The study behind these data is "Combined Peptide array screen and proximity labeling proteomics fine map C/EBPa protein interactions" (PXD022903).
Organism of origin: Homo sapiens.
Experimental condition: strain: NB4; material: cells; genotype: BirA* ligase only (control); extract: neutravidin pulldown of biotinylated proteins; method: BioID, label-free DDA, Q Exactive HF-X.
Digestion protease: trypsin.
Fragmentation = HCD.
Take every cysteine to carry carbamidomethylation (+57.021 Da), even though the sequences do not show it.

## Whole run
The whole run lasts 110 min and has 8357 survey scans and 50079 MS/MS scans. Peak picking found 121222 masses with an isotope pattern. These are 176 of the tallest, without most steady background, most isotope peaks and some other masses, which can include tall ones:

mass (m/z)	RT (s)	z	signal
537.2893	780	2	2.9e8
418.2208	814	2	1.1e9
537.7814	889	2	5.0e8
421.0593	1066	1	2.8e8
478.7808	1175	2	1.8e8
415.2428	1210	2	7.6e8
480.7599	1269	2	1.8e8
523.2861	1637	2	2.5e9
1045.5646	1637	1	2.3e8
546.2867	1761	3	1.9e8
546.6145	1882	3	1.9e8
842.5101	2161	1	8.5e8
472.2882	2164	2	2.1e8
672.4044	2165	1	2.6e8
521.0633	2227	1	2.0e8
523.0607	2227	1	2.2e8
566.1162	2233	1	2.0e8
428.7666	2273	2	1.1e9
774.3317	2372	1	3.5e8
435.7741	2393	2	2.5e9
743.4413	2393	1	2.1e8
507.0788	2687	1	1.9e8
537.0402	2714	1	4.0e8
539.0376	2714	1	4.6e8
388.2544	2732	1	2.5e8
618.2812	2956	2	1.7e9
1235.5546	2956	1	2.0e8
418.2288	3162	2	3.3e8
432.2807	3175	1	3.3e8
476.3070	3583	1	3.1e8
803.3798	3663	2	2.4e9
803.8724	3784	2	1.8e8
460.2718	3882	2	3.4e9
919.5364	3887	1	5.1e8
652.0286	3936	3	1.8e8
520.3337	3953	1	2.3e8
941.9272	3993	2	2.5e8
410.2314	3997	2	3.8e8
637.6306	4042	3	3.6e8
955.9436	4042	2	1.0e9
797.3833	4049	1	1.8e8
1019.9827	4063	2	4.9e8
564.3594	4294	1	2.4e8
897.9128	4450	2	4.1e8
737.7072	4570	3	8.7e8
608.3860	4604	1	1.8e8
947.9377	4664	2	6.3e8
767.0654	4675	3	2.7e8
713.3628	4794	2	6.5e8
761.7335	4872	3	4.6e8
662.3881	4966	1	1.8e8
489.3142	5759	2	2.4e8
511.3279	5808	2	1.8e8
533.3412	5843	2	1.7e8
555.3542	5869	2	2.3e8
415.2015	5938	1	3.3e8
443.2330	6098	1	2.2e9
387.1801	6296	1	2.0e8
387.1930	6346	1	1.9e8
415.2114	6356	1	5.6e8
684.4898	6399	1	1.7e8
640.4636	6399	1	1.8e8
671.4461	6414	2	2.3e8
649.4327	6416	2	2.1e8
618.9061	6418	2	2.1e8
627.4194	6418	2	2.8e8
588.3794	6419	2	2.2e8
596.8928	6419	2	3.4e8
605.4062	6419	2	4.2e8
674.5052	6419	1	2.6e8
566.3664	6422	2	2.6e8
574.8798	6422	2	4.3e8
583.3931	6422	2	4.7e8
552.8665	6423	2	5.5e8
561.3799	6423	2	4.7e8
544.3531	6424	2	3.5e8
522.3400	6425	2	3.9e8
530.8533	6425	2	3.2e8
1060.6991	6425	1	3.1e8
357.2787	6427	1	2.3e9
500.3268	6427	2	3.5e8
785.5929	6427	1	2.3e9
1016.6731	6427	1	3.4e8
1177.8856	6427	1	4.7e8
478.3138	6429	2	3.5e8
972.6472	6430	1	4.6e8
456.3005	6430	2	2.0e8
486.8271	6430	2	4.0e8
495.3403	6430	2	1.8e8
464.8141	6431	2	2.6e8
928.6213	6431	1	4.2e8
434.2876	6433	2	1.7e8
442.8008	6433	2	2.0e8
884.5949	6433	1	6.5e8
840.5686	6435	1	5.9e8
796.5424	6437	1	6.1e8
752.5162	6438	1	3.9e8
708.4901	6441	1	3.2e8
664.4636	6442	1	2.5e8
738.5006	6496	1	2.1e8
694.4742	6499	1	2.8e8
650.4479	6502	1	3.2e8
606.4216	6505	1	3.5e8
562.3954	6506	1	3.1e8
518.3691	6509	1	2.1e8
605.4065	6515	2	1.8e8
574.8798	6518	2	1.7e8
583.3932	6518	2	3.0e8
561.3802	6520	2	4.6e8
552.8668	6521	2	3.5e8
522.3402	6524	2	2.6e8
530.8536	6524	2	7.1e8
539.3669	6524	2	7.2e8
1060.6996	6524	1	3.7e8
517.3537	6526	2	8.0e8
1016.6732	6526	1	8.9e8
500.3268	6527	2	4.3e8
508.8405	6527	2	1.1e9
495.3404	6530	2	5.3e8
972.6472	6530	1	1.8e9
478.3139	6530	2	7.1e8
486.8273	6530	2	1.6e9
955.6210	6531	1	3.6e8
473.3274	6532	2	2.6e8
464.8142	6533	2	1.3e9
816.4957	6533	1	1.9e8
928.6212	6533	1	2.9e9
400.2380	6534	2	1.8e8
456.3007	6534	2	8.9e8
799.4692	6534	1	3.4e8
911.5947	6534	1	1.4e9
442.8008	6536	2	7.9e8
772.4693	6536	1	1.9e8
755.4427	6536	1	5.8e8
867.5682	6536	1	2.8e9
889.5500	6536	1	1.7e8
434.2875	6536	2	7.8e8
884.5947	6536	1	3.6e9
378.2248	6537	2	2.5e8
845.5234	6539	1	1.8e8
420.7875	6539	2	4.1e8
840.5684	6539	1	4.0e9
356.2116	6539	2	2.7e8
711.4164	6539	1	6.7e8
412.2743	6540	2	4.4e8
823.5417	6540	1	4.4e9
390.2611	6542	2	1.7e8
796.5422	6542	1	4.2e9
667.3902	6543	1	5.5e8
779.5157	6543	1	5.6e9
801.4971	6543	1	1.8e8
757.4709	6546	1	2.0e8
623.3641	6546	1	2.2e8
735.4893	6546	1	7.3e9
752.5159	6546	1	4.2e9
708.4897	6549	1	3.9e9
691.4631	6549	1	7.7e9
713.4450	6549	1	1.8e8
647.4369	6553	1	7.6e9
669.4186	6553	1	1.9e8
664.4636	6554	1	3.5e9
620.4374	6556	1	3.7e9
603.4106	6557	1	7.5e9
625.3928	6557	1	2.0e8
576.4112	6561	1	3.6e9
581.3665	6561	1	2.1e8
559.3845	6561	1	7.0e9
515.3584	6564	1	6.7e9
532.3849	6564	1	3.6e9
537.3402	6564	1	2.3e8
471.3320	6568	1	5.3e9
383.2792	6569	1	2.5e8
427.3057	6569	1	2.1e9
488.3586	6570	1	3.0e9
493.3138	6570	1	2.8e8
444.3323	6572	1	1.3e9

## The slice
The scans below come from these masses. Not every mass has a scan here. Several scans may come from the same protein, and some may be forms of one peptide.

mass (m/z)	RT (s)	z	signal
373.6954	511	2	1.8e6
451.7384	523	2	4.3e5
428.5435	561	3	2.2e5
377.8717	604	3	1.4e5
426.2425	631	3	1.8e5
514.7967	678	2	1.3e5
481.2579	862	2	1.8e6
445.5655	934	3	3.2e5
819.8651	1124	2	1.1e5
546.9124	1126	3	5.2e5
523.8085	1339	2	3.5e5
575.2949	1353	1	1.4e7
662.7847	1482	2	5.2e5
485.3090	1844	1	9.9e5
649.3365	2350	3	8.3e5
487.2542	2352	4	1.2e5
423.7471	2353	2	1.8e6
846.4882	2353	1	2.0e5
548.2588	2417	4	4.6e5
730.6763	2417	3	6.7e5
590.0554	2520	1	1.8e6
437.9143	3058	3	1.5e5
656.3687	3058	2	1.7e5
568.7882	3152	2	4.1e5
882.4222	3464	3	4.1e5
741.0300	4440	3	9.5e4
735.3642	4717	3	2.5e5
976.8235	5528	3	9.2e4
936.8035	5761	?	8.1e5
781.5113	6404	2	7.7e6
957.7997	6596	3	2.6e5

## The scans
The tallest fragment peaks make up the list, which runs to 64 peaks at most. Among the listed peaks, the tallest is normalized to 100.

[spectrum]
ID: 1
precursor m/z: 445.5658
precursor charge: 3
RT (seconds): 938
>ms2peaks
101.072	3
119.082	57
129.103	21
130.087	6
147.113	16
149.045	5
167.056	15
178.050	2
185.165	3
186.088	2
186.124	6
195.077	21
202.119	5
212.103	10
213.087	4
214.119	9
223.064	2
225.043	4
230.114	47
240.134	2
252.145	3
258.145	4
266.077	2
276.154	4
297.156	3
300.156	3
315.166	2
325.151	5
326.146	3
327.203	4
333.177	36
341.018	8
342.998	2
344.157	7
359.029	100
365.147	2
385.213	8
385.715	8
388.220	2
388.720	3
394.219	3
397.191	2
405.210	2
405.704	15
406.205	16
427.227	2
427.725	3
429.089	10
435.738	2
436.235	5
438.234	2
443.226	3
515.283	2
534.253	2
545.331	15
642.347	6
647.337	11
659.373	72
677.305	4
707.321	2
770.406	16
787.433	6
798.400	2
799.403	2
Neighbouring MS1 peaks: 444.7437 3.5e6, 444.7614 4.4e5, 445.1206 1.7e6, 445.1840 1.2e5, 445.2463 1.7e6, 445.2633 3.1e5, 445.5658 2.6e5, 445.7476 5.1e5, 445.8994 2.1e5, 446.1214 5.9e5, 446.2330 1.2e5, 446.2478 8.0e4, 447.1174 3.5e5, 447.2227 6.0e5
Fragment ions:
147.113 y1
276.154 y2
707.321 y6
515.283 b5
258.145 b5^2
129.103 y1-18
130.087 y1-17
Proposed peptides: {"KSEGLITSENEK": "90%"}
Protein: Tyrosine-protein phosphatase non-receptor type 12 (PTPN12, Q05209)
Further peaks fit a co-eluting peptide: TQNVLGEK (2+), giving b2 230.114, y3 333.177, b3 344.157, b4 443.226, y5 545.331, y6 659.373, y7 787.433

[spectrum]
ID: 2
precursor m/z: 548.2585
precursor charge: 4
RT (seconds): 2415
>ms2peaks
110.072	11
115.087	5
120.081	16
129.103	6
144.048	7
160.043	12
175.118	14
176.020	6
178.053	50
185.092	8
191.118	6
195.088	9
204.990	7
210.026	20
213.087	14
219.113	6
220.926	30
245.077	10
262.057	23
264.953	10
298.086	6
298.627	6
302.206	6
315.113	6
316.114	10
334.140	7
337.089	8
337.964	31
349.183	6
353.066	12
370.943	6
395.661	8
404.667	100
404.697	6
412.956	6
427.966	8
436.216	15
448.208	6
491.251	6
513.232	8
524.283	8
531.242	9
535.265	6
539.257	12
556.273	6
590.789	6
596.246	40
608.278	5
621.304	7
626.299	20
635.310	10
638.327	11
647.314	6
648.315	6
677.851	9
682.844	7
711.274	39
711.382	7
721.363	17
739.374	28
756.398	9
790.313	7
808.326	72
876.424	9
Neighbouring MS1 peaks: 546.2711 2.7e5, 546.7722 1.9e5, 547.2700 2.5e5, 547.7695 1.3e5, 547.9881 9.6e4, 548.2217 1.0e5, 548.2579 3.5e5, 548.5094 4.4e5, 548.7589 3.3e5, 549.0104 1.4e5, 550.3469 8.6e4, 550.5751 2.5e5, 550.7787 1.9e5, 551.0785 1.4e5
Fragment ions:
175.118 y1
349.183 y3
436.216 y4
596.246 y5
298.627 y5^2
711.274 y6
808.326 y7
404.667 y7^2
195.088 b2
539.257 b6
739.374 b8
556.273 b11^2
635.310 b13^2
790.313 y7-18
395.661 y7-18^2
531.242 y10-18^2
608.278 b7-18
721.363 b8-18
682.844 b14-18^2
711.382 a8
185.092 internal-PD-28
213.087 internal-PD
245.077 internal-DE
316.114 internal-DEA
110.072 immonium H
Proposed peptides: {"HGSLGSSIKDEASLPDCSSSR": "99%"}
Protein: Myocardin-related transcription factor B (MRTFB, Q9ULH7)

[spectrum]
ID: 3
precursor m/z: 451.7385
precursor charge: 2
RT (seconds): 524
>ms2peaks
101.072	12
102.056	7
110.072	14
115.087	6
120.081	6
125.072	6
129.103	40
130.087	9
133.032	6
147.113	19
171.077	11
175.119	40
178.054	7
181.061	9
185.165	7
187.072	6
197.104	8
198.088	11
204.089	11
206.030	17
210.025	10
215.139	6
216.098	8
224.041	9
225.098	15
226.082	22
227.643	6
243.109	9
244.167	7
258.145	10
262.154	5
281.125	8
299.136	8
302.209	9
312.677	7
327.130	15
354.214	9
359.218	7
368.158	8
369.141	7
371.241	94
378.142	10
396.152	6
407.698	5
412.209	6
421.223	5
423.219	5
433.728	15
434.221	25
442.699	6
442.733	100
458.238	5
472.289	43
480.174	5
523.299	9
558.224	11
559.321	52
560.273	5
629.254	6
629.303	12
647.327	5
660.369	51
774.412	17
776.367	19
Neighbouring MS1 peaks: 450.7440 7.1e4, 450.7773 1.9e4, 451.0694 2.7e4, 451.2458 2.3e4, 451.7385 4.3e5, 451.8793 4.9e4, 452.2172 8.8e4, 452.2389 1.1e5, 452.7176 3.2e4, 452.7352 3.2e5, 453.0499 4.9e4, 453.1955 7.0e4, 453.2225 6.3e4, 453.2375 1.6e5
Fragment ions:
175.119 y1
371.241 y3
472.289 y4
559.321 y5
660.369 y6
774.412 y7
243.109 b2
354.214 y3-17
227.643 y4-18^2
225.098 b2-18
226.082 b2-17
327.130 b3-17
101.072 a1
442.733 p-18^2
198.088 internal-NT-18
216.098 internal-NT
Proposed peptides: {"QNTSTPVR": "99%"}
Protein: Myocardin-related transcription factor B (MRTFB, Q9ULH7)

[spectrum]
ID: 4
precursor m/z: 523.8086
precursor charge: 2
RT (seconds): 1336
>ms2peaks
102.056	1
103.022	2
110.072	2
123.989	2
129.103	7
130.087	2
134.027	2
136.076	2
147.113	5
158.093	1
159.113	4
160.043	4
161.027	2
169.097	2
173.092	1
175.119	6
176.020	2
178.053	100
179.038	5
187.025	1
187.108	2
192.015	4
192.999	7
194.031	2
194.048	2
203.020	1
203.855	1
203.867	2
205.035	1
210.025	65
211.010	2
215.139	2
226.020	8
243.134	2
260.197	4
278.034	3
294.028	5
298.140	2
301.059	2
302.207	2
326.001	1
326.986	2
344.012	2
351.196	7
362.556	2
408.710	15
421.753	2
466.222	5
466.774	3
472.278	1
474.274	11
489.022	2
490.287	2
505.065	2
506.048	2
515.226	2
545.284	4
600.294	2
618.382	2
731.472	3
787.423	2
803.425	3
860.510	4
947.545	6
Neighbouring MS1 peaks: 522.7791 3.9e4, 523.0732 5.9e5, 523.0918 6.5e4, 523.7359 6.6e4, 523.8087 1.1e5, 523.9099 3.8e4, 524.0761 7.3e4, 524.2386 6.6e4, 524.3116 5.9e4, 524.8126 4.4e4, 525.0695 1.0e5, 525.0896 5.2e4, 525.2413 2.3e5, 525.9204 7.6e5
Fragment ions:
147.113 y1
260.197 y2
490.287 y4
618.382 y5
731.472 y6
860.510 y7
947.545 y8
474.274 y8^2
187.108 b2
787.423 b7
129.103 y1-18
130.087 y1-17
472.278 y4-18
421.753 y7-18^2
169.097 b2-18
298.140 b3-18
159.113 a2
102.056 immonium E
Proposed peptides: {"VSELKTELK": "90%"}
Protein: Myocardin-related transcription factor B (MRTFB, Q9ULH7)

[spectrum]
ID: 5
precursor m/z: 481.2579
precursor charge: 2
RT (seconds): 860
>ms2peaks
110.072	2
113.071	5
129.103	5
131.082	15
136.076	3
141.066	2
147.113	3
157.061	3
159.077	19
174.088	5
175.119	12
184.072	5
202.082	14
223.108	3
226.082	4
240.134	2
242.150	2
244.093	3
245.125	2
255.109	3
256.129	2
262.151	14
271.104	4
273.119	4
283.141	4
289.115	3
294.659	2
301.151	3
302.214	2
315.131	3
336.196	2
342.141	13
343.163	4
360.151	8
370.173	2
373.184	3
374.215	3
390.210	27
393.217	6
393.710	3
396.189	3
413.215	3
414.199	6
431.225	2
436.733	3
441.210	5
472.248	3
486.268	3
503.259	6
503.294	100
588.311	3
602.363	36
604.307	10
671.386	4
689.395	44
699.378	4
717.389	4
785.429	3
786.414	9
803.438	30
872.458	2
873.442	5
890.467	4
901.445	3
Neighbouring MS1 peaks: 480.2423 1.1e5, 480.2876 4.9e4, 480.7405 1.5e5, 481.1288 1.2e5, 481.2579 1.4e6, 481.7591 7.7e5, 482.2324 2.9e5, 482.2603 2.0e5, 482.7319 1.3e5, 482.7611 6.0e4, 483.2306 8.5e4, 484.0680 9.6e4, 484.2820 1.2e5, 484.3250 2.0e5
Fragment ions:
175.119 y1
262.151 y2
390.210 y3
503.294 y4
602.363 y5
689.395 y6
803.438 y7
890.467 y8
159.077 b2
273.119 b3
360.151 b4
373.184 y3-17
486.268 y4-17
671.386 y6-18
336.196 y6-18^2
785.429 y7-18
786.414 y7-17
393.217 y7-18^2
393.710 y7-17^2
872.458 y8-18
873.442 y8-17
436.733 y8-18^2
141.066 b2-18
255.109 b3-18
342.141 b4-18
441.210 b5-18
131.082 a2
245.125 a3
472.248 p-18^2
174.088 internal-SN-28
184.072 internal-SN-18
202.082 internal-SN
242.150 internal-LQ
271.104 internal-SNS-18
283.141 internal-NSV-18
289.115 internal-SNS
301.151 internal-NSV
Proposed peptides: {"ASNSVLQSR": "99%"}
Protein: Myocardin-related transcription factor B (MRTFB, Q9ULH7)

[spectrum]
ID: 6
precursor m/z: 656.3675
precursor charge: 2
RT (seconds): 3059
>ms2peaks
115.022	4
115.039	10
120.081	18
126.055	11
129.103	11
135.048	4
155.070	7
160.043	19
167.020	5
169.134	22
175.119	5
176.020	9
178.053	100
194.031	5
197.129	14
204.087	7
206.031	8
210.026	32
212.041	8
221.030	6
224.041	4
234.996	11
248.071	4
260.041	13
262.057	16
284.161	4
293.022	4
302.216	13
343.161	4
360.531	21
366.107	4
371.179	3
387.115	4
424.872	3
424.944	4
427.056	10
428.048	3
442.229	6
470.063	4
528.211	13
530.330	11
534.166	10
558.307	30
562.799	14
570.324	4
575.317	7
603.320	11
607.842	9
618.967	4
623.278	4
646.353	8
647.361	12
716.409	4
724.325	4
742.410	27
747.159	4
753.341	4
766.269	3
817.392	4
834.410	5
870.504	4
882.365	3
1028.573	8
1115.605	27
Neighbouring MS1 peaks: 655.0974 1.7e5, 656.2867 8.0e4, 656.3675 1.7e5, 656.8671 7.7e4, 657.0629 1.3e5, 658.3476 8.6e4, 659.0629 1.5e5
Fragment ions:
175.119 y1
530.330 y4
742.410 y6
870.504 y7
1028.573 y9
1115.605 y10
558.307 y10^2
607.842 y11^2
197.129 b2
284.161 b3
442.229 b5
570.324 b6
169.134 a2
647.361 p-18^2
Proposed peptides: {"PVSGTKPDLIER": "99%"}
Protein: Myocardin-related transcription factor B (MRTFB, Q9ULH7)

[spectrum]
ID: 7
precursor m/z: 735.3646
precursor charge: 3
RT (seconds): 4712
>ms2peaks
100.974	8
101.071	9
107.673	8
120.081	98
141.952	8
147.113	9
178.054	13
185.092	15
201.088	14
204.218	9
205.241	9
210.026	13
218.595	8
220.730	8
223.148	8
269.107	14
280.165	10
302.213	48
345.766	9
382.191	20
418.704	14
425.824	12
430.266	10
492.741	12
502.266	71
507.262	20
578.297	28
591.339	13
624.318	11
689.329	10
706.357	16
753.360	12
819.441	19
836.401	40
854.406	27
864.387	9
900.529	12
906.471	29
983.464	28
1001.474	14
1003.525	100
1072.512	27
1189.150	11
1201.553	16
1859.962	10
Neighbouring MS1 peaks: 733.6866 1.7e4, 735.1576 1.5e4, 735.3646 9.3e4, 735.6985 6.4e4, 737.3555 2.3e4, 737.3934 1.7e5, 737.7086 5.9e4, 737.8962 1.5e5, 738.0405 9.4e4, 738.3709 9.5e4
Fragment ions:
147.113 y1
507.262 y4
578.297 y5
706.357 y6
819.441 y7
906.471 y8
1003.525 y9
502.266 y9^2
269.107 b2
382.191 b3
624.318 b5
753.360 b6
854.406 b7
1001.474 b8
1072.512 b9
1201.553 b10
689.329 y6-17
836.401 b7-18
418.704 b7-18^2
983.464 b8-18
185.092 internal-PS
201.088 internal-AE
101.071 immonium Q
120.081 immonium F
Proposed peptides: {"MHILEETFAEPSLQATQMK": "99%"}
Protein: Myocardin-related transcription factor B (MRTFB, Q9ULH7)

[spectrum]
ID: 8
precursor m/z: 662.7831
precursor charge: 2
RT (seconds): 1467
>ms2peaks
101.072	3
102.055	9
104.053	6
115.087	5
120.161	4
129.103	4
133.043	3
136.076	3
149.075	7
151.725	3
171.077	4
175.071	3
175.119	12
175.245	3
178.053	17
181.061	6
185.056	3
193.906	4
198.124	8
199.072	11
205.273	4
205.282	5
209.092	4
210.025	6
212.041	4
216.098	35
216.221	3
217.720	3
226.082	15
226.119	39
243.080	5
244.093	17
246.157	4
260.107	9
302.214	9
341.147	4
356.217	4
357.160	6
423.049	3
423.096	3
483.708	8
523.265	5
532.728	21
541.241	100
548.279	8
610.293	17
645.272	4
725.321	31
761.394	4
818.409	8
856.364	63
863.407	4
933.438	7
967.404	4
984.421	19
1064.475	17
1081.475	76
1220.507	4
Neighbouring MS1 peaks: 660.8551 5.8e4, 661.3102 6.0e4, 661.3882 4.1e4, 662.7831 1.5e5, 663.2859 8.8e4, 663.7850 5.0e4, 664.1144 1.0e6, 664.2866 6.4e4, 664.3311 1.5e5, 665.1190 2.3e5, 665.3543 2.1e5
Fragment ions:
175.119 y1
246.157 y2
523.265 y4
610.293 y5
725.321 y6
856.364 y7
984.421 y8
1081.475 y9
541.241 y9^2
244.093 b2
341.147 b3
967.404 y8-17
483.708 y8-18^2
532.728 y9-17^2
226.082 b2-18
216.098 a2
198.124 internal-PQ-28
226.119 internal-PQ
260.107 internal-QM
357.160 internal-PQM
101.072 immonium Q
102.055 immonium E
104.053 immonium M
136.076 immonium Y
Proposed peptides: {"NEPQMDSNYAR": "99%"}
Protein: Myocardin-related transcription factor B (MRTFB, Q9ULH7)

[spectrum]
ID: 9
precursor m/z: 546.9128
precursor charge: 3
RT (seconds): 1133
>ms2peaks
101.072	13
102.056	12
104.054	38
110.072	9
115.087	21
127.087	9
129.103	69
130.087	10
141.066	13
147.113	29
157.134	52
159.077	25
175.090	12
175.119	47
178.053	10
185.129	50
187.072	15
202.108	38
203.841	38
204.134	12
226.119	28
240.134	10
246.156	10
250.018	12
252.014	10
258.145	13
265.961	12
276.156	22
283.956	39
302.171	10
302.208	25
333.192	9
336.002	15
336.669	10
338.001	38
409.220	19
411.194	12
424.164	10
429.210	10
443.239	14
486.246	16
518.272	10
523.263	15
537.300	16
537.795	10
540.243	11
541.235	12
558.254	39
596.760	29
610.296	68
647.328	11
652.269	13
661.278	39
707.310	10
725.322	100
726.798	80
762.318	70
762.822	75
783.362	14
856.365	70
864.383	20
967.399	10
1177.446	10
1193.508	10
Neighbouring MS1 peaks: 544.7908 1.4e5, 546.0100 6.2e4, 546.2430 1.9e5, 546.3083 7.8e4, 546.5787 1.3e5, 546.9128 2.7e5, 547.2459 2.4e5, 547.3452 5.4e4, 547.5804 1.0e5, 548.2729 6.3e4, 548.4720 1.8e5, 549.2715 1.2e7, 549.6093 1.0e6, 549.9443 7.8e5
Relative to scan 8, this peptide measures about 314.16 Da heavier. Recurring here: scan 8's y1, y2, y4, y5, y6 and y7. Shifted by that mass: scan 8's b2 to 558.254 (b5 here).
Fragment ions:
175.119 y1
246.156 y2
409.220 y3
523.263 y4
610.296 y5
725.322 y6
856.365 y7
187.072 b2
429.210 b4
558.254 b5
783.362 b7
707.310 y6-18
967.399 y8-17
596.760 y10-18^2
540.243 b5-18
159.077 a2
101.072 immonium Q
102.056 immonium E
104.054 immonium M
Proposed peptides: {"GEKNEPQMDSNYAR": "99%"}
Protein: Myocardin-related transcription factor B (MRTFB, Q9ULH7)

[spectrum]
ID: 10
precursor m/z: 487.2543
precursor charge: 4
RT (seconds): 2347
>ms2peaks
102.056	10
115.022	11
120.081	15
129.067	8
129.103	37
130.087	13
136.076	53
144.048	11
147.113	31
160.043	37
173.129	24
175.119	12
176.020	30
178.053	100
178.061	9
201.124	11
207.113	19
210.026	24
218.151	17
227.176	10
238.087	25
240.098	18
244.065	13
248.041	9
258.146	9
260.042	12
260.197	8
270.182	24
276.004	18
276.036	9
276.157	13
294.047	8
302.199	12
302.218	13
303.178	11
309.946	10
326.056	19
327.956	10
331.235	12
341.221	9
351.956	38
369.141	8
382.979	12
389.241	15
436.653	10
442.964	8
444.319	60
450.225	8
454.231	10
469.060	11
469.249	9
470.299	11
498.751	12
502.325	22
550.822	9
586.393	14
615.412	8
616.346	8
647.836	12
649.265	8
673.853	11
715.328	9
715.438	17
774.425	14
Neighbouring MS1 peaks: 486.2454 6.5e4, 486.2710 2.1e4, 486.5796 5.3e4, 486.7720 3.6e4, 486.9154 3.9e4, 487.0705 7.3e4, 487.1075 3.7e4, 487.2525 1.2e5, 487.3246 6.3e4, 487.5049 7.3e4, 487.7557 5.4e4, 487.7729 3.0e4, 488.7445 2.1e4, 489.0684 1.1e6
Fragment ions:
147.113 y1
276.157 y2
389.241 y3
502.325 y4
615.412 y5
550.822 y9^2
616.346 y10^2
673.853 y11^2
715.328 b6
129.103 y1-18
130.087 y1-17
258.146 y2-18
454.231 b4-17
102.056 immonium E
Proposed peptides: {"KVENEDMNKDQILLEK": "90%"}
Protein: Septin-2 (SEPTIN2, Q15019)

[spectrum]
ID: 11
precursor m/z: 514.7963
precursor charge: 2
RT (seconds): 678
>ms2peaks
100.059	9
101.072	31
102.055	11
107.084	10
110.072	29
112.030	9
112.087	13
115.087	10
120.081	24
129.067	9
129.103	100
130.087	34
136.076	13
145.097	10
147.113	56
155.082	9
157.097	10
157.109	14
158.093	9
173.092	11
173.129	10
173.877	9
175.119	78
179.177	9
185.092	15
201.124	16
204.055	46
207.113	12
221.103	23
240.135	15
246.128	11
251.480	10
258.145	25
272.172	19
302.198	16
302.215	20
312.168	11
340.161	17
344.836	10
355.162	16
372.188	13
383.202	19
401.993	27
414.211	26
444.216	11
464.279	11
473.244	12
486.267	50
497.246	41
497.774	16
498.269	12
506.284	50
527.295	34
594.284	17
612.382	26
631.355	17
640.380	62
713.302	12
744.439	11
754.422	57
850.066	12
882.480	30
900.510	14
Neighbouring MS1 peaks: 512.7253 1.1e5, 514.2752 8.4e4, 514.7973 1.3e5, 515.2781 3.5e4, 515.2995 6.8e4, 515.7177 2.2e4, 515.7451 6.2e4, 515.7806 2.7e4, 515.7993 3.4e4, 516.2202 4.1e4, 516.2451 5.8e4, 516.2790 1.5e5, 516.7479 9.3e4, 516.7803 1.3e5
Fragment ions:
147.113 y1
414.211 b3
527.295 b4
640.380 b5
754.422 b6
882.480 b7
129.103 y1-18
130.087 y1-17
258.145 y2-17
372.188 y3-17
612.382 a5
506.284 p-17^2
101.072 immonium Q
102.055 immonium E
112.087 immonium R-17
Proposed peptides: {"RQELLNQK": "99%"}
Protein: Intersectin-2 (ITSN2, Q9NZM3)

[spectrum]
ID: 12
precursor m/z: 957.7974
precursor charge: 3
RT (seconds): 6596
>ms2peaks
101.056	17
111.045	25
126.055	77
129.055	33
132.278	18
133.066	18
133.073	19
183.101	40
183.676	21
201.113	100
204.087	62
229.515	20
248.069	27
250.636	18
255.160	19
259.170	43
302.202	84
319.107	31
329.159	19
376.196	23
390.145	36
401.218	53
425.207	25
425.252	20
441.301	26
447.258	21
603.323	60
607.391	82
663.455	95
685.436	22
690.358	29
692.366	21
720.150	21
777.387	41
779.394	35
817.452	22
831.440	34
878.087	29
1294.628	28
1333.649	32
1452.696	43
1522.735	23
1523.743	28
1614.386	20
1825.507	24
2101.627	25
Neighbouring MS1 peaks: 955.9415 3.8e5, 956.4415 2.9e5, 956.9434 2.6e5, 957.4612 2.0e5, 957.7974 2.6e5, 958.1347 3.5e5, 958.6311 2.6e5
Fragment ions: -
Proposed peptides: unassigned

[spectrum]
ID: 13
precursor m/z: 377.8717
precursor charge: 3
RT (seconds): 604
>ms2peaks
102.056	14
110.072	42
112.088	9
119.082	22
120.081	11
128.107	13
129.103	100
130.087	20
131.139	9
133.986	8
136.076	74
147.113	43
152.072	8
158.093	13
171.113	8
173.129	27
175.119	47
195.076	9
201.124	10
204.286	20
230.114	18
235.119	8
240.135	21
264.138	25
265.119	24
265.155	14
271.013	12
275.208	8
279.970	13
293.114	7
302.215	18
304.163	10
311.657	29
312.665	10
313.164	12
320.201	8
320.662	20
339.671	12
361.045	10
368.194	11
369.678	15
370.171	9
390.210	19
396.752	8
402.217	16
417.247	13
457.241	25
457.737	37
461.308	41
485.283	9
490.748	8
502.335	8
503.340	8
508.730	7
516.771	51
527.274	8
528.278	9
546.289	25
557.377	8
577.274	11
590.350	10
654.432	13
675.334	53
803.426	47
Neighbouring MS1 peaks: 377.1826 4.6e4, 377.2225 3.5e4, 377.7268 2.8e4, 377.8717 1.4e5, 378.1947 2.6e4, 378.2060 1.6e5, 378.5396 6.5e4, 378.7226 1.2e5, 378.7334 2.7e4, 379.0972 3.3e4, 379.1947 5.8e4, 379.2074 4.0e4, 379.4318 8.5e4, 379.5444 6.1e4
Fragment ions:
175.119 y1
304.163 y2
417.247 y3
546.289 y4
675.334 y5
803.426 y6
402.217 y6^2
516.771 y8^2
201.124 b2
158.093 y1-17
528.278 y4-18
457.241 y7-18^2
457.737 y7-17^2
173.129 a2
102.056 immonium E
112.088 immonium R-17
Proposed peptides: {"VTQKEELER": "99%"}
Protein: Transcription factor MafK (MAFK, O60675)

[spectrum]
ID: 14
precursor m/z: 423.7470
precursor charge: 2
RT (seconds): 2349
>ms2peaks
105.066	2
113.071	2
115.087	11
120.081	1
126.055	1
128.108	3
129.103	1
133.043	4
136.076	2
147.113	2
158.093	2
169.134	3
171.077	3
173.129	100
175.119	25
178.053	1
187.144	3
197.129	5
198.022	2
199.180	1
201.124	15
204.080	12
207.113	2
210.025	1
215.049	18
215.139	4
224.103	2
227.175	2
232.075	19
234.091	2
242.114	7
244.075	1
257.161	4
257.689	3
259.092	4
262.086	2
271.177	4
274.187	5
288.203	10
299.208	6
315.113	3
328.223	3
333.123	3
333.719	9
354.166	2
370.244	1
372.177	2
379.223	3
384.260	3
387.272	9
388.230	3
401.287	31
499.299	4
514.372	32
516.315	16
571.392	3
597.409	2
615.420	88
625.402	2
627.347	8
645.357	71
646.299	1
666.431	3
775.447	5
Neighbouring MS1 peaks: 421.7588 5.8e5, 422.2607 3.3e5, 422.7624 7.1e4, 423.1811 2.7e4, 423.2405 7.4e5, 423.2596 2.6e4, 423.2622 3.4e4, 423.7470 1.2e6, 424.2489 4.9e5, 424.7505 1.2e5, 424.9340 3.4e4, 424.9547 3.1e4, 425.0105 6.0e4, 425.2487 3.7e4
Fragment ions:
175.119 y1
288.203 y2
401.287 y3
514.372 y4
257.689 y4^2
615.420 y5
775.447 y6
388.230 y6^2
232.075 b2
333.123 b3
158.093 y1-17
271.177 y2-17
384.260 y3-17
597.409 y5-18
299.208 y5-18^2
379.223 y6-18^2
315.113 b3-18
204.080 a2
187.144 internal-TI-28
197.129 internal-TI-18
199.180 internal-IL-28
215.139 internal-TI
227.175 internal-IL
234.091 internal-CT-28
244.075 internal-CT-18
262.086 internal-CT
328.223 internal-TIL
133.043 immonium C(cam)
Proposed peptides: {"ACTILLR": "99%"}
Protein: T-complex protein 1 subunit gamma (CCT3, P49368)

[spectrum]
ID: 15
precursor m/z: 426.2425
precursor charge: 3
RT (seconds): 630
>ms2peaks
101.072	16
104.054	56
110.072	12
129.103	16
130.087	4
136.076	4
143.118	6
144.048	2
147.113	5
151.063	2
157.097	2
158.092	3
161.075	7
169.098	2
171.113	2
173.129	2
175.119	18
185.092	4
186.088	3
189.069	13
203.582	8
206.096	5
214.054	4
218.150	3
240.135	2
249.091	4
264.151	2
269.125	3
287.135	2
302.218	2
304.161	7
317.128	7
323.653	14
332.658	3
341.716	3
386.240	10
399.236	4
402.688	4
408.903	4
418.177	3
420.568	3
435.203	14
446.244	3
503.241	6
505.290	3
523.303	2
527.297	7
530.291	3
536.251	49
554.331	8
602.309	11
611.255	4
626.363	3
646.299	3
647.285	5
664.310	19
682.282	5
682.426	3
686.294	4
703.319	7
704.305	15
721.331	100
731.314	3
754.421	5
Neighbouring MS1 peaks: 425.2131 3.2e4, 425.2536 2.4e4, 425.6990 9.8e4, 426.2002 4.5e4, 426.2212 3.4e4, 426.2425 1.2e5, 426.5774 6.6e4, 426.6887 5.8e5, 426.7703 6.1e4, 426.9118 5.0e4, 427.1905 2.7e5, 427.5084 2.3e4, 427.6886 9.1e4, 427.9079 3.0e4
Fragment ions:
147.113 y1
218.150 y2
386.240 y4
523.303 y5
399.236 b3
527.297 b4
264.151 b4^2
626.363 b5
754.421 b6
446.244 b7^2
530.291 b9^2
129.103 y1-18
130.087 y1-17
269.125 b2-17
420.568 p-17^3
101.072 immonium Q
110.072 immonium H
Proposed peptides: {"REIQVQHPAAK": "90%"}
Protein: T-complex protein 1 subunit gamma (CCT3, P49368)

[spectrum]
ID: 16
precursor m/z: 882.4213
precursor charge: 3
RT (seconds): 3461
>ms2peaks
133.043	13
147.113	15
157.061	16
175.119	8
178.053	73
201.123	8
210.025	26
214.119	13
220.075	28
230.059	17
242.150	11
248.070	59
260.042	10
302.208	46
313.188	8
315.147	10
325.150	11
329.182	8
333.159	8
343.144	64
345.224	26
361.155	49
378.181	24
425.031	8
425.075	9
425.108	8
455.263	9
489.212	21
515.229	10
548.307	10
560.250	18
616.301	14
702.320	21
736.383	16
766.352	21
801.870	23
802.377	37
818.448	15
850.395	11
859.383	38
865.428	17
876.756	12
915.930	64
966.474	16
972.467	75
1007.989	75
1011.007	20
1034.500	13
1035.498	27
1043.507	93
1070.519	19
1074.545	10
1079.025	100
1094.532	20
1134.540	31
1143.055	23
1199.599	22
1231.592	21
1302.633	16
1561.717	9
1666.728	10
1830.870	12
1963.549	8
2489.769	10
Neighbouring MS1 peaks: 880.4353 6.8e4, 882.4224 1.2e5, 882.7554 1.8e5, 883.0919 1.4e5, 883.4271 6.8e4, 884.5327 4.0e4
Fragment ions:
147.113 y1
548.307 y5
736.383 y7
865.428 y8
966.474 y9
1094.532 y10
1231.592 y11
616.301 y11^2
1302.633 y12
766.352 y14^2
801.870 y15^2
859.383 y16^2
915.930 y17^2
972.467 y18^2
1007.989 y19^2
1079.025 y21^2
1143.055 y22^2
1199.599 y23^2
248.070 b2
361.155 b3
489.212 b4
560.250 b5
702.320 b7
1034.500 y20-18^2
1070.519 y21-17^2
1134.540 y22-17^2
230.059 b2-18
343.144 b3-18
133.043 a1
220.075 a2
333.159 a3
201.123 internal-SL
214.119 internal-AAA
242.150 internal-LQ
313.188 internal-LQA
329.182 internal-SLQ
802.377 y15^2 isotope
Proposed peptides: {"CSLQAAAILDANDAHQTETSSSQVK": "99%"}
Protein: Signal recognition particle subunit SRP68 (SRP68, Q9UHB9)

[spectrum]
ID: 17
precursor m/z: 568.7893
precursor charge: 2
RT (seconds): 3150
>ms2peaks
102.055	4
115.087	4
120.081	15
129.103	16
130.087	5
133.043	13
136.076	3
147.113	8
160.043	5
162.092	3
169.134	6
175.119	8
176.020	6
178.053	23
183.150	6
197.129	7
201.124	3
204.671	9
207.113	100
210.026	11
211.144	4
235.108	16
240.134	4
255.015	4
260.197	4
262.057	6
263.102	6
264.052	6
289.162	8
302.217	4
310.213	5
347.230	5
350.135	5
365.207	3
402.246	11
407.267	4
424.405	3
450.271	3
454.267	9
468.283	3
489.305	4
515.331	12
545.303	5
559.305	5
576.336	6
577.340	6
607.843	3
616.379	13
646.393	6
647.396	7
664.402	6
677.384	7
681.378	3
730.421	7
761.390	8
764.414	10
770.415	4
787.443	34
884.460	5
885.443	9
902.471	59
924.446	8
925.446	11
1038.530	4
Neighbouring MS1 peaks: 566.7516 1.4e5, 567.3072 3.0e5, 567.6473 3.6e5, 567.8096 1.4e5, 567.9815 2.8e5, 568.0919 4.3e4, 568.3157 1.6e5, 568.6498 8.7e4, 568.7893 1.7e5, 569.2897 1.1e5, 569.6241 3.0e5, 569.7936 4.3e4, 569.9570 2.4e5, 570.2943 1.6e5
Fragment ions:
175.119 y1
289.162 y2
402.246 y3
515.331 y4
616.379 y5
730.421 y6
787.443 y7
902.471 y8
235.108 b2
350.135 b3
770.415 y7-17
884.460 y8-18
885.443 y8-17
207.113 a2
263.102 internal-FD
120.081 immonium F
Proposed peptides: {"SFDGNTLLNR": "99%"}
Protein: Tyrosine-protein phosphatase non-receptor type 12 (PTPN12, Q05209)
Further peaks fit a co-eluting peptide: EKPLPVICSTSAASLK (3+), giving y1 147.113, y2 260.197, y3 347.230, b4 468.283, y5 489.305, y6 576.336, b6 664.402, y7 677.384, y8 764.414, y9 924.446

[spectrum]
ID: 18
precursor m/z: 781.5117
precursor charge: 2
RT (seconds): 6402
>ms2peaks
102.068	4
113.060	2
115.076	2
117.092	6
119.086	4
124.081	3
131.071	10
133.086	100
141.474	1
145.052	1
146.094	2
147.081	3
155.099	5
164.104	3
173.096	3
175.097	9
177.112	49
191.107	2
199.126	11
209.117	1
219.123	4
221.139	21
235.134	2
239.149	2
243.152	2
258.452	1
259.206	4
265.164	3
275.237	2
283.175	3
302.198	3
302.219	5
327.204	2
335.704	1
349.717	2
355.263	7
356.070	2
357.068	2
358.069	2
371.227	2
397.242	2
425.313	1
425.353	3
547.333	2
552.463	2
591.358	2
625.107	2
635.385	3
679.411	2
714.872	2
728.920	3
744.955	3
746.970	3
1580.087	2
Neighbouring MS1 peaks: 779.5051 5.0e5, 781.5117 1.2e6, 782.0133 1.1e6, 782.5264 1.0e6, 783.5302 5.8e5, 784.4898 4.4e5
Fragment ions: -
Proposed peptides: unknown

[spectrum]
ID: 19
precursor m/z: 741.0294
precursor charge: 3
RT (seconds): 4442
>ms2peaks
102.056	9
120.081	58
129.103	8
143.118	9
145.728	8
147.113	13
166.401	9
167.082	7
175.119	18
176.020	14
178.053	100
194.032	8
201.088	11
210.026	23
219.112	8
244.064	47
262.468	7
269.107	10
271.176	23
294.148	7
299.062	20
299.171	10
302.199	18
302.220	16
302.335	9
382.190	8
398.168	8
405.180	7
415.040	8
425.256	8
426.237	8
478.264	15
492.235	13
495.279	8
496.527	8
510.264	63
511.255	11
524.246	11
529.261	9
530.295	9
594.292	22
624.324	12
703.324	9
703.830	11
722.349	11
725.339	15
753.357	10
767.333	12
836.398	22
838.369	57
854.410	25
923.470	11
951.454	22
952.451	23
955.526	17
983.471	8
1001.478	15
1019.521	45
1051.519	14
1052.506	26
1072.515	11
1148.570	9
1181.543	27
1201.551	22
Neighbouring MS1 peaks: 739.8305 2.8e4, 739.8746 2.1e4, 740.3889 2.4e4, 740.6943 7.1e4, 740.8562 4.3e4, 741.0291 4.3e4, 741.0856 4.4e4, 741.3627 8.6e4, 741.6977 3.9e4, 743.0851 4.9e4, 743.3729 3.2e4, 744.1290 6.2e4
Fragment ions:
147.113 y1
294.148 y2
594.292 y5
722.349 y6
1019.521 y9
510.264 y9^2
1148.570 y10
269.107 b2
382.190 b3
495.279 b4
624.324 b5
753.357 b6
854.410 b7
1001.478 b8
1072.515 b9
1201.551 b10
129.103 y1-18
405.180 y3-17
530.295 y5-64
955.526 y9-64
478.264 y9-64^2
836.398 b7-18
983.471 b8-18
492.235 b8-18^2
426.237 internal-PSLQ
102.056 immonium E
120.081 immonium F
Proposed peptides: {"MHILEETFAEPSLQATQM[Oxidation]K at M+1": "99%"}
Protein: Myocardin-related transcription factor B (MRTFB, Q9ULH7)

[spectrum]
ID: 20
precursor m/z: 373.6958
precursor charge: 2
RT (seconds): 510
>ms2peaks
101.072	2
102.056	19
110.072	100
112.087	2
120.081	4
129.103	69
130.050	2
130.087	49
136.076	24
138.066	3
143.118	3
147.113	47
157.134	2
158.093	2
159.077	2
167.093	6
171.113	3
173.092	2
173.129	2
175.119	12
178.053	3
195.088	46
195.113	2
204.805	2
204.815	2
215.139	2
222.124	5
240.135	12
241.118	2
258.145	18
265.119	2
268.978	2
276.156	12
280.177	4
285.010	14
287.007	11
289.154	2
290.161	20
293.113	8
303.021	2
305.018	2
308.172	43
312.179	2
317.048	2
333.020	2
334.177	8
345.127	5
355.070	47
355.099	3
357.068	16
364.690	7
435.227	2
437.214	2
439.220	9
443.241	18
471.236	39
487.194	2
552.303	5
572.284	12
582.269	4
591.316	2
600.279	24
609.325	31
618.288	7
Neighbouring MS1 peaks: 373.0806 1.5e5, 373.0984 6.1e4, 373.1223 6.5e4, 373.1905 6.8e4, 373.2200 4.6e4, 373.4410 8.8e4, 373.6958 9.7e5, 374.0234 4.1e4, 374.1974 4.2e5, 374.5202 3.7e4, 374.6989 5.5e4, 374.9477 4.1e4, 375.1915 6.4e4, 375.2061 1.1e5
Fragment ions:
147.113 y1
487.194 b5
600.279 b6
129.103 y1-18
130.087 y1-17
582.269 b6-18
102.056 a1
159.077 a2
572.284 a6
364.690 p-18^2
Proposed peptides: {"EGGWGLK": "25%"}
Protein: Glycine-rich extracellular protein 1 (GREP1, A0A0J9YXV3), if the peptide is right

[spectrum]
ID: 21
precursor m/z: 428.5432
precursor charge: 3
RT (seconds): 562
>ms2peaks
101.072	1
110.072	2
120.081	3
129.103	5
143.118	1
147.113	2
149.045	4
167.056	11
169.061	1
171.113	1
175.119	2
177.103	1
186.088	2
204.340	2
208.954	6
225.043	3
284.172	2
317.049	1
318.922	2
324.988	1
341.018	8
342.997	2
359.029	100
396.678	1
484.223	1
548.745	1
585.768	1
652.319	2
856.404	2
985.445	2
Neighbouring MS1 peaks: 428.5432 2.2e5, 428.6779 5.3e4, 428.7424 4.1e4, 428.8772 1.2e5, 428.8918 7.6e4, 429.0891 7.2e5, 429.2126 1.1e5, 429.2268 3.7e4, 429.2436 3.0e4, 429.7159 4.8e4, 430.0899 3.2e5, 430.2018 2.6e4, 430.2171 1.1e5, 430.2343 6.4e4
Fragment ions:
147.113 y1
284.172 y2
652.319 y6
856.404 y8
985.445 y9
585.768 y11^2
171.113 b2
129.103 y1-18
484.223 y9-18^2
548.745 y10-17^2
143.118 a2
101.072 immonium Q
110.072 immonium H
120.081 immonium F
Proposed peptides: {"LGQEGFGSSHHK": "90%"}
Protein: AF4/FMR2 family member 1 (AFF1, P51825)

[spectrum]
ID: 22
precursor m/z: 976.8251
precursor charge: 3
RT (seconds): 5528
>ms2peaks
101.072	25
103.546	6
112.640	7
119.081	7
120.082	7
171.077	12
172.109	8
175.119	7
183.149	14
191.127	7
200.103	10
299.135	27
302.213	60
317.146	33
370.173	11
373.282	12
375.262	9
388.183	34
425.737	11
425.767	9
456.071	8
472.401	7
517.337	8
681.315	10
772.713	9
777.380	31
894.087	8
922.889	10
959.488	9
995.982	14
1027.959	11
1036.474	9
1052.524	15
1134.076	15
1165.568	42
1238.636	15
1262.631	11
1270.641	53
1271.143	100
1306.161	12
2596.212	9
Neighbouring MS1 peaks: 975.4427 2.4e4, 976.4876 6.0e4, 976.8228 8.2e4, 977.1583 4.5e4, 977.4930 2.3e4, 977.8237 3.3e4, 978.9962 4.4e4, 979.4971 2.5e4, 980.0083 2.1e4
Fragment ions:
373.282 y3
1238.636 y10
995.982 y17^2
1052.524 y18^2
1165.568 y20^2
1270.641 y22^2
1306.161 y23^2
317.146 b3
388.183 b4
171.077 b2-18
299.135 b3-18
370.173 b4-18
101.072 immonium Q
120.082 immonium F
1271.143 y22^2 isotope
Proposed peptides: {"STQAPLPEISNAHSQQM[Oxidation]DDLFDILIK at M+1": "90%"}
Protein: Myocardin-related transcription factor B (MRTFB, Q9ULH7)

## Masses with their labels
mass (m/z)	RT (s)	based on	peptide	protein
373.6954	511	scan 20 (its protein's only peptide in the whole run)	EGGWGLK (only a guess)	GREP1, if the peptide is right (rests on one peptide)
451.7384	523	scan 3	QNTSTPVR	MRTFB
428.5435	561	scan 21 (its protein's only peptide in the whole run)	LGQEGFGSSHHK	AFF1 (rests on one peptide)
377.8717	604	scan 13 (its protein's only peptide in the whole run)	VTQKEELER	MAFK (rests on one peptide)
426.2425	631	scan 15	REIQVQHPAAK	CCT3
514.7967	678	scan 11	RQELLNQK	ITSN2
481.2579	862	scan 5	ASNSVLQSR	MRTFB
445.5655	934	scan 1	KSEGLITSENEK	PTPN12
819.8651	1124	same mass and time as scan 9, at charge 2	GEKNEPQMDSNYAR	MRTFB
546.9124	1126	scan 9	GEKNEPQMDSNYAR	MRTFB
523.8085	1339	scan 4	VSELKTELK	MRTFB
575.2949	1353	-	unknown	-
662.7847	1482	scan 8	NEPQMDSNYAR	MRTFB
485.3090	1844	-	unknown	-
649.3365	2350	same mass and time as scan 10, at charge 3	KVENEDMNKDQILLEK	SEPTIN2
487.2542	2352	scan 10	KVENEDMNKDQILLEK	SEPTIN2
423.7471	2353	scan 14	ACTILLR	CCT3
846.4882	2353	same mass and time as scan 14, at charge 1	ACTILLR	CCT3
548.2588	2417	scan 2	HGSLGSSIKDEASLPDCSSSR	MRTFB
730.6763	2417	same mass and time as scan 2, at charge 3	HGSLGSSIKDEASLPDCSSSR	MRTFB
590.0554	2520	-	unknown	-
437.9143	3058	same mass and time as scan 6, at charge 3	PVSGTKPDLIER	MRTFB
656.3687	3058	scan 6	PVSGTKPDLIER	MRTFB
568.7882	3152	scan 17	SFDGNTLLNR	PTPN12
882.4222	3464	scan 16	CSLQAAAILDANDAHQTETSSSQVK	SRP68
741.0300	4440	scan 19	MHILEETFAEPSLQATQM[Oxidation]K at M+1	MRTFB
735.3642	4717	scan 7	MHILEETFAEPSLQATQMK	MRTFB
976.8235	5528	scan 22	STQAPLPEISNAHSQQM[Oxidation]DDLFDILIK at M+1	MRTFB
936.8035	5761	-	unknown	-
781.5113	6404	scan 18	unknown	-
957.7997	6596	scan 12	unknown	-

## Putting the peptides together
- Scans 1 and 17: 2 peptides of Tyrosine-protein phosphatase non-receptor type 12 (PTPN12, Q05209). These scans cover residues 449-458 and 712-723 of its 780 residues.
- Scans 2, 3, 4, 5, 6, 7, 8, 9, 19 and 22: 9 peptides of Myocardin-related transcription factor B (MRTFB, Q9ULH7). These scans cover residues 102-120, 304-317, 373-380, 394-402, 407-418, 620-640, 820-828 and 883-908 of its 1088 residues.
- Scans 14 and 15: 2 peptides of T-complex protein 1 subunit gamma (CCT3, P49368). These scans cover residues 68-78 and 371-377 of its 545 residues.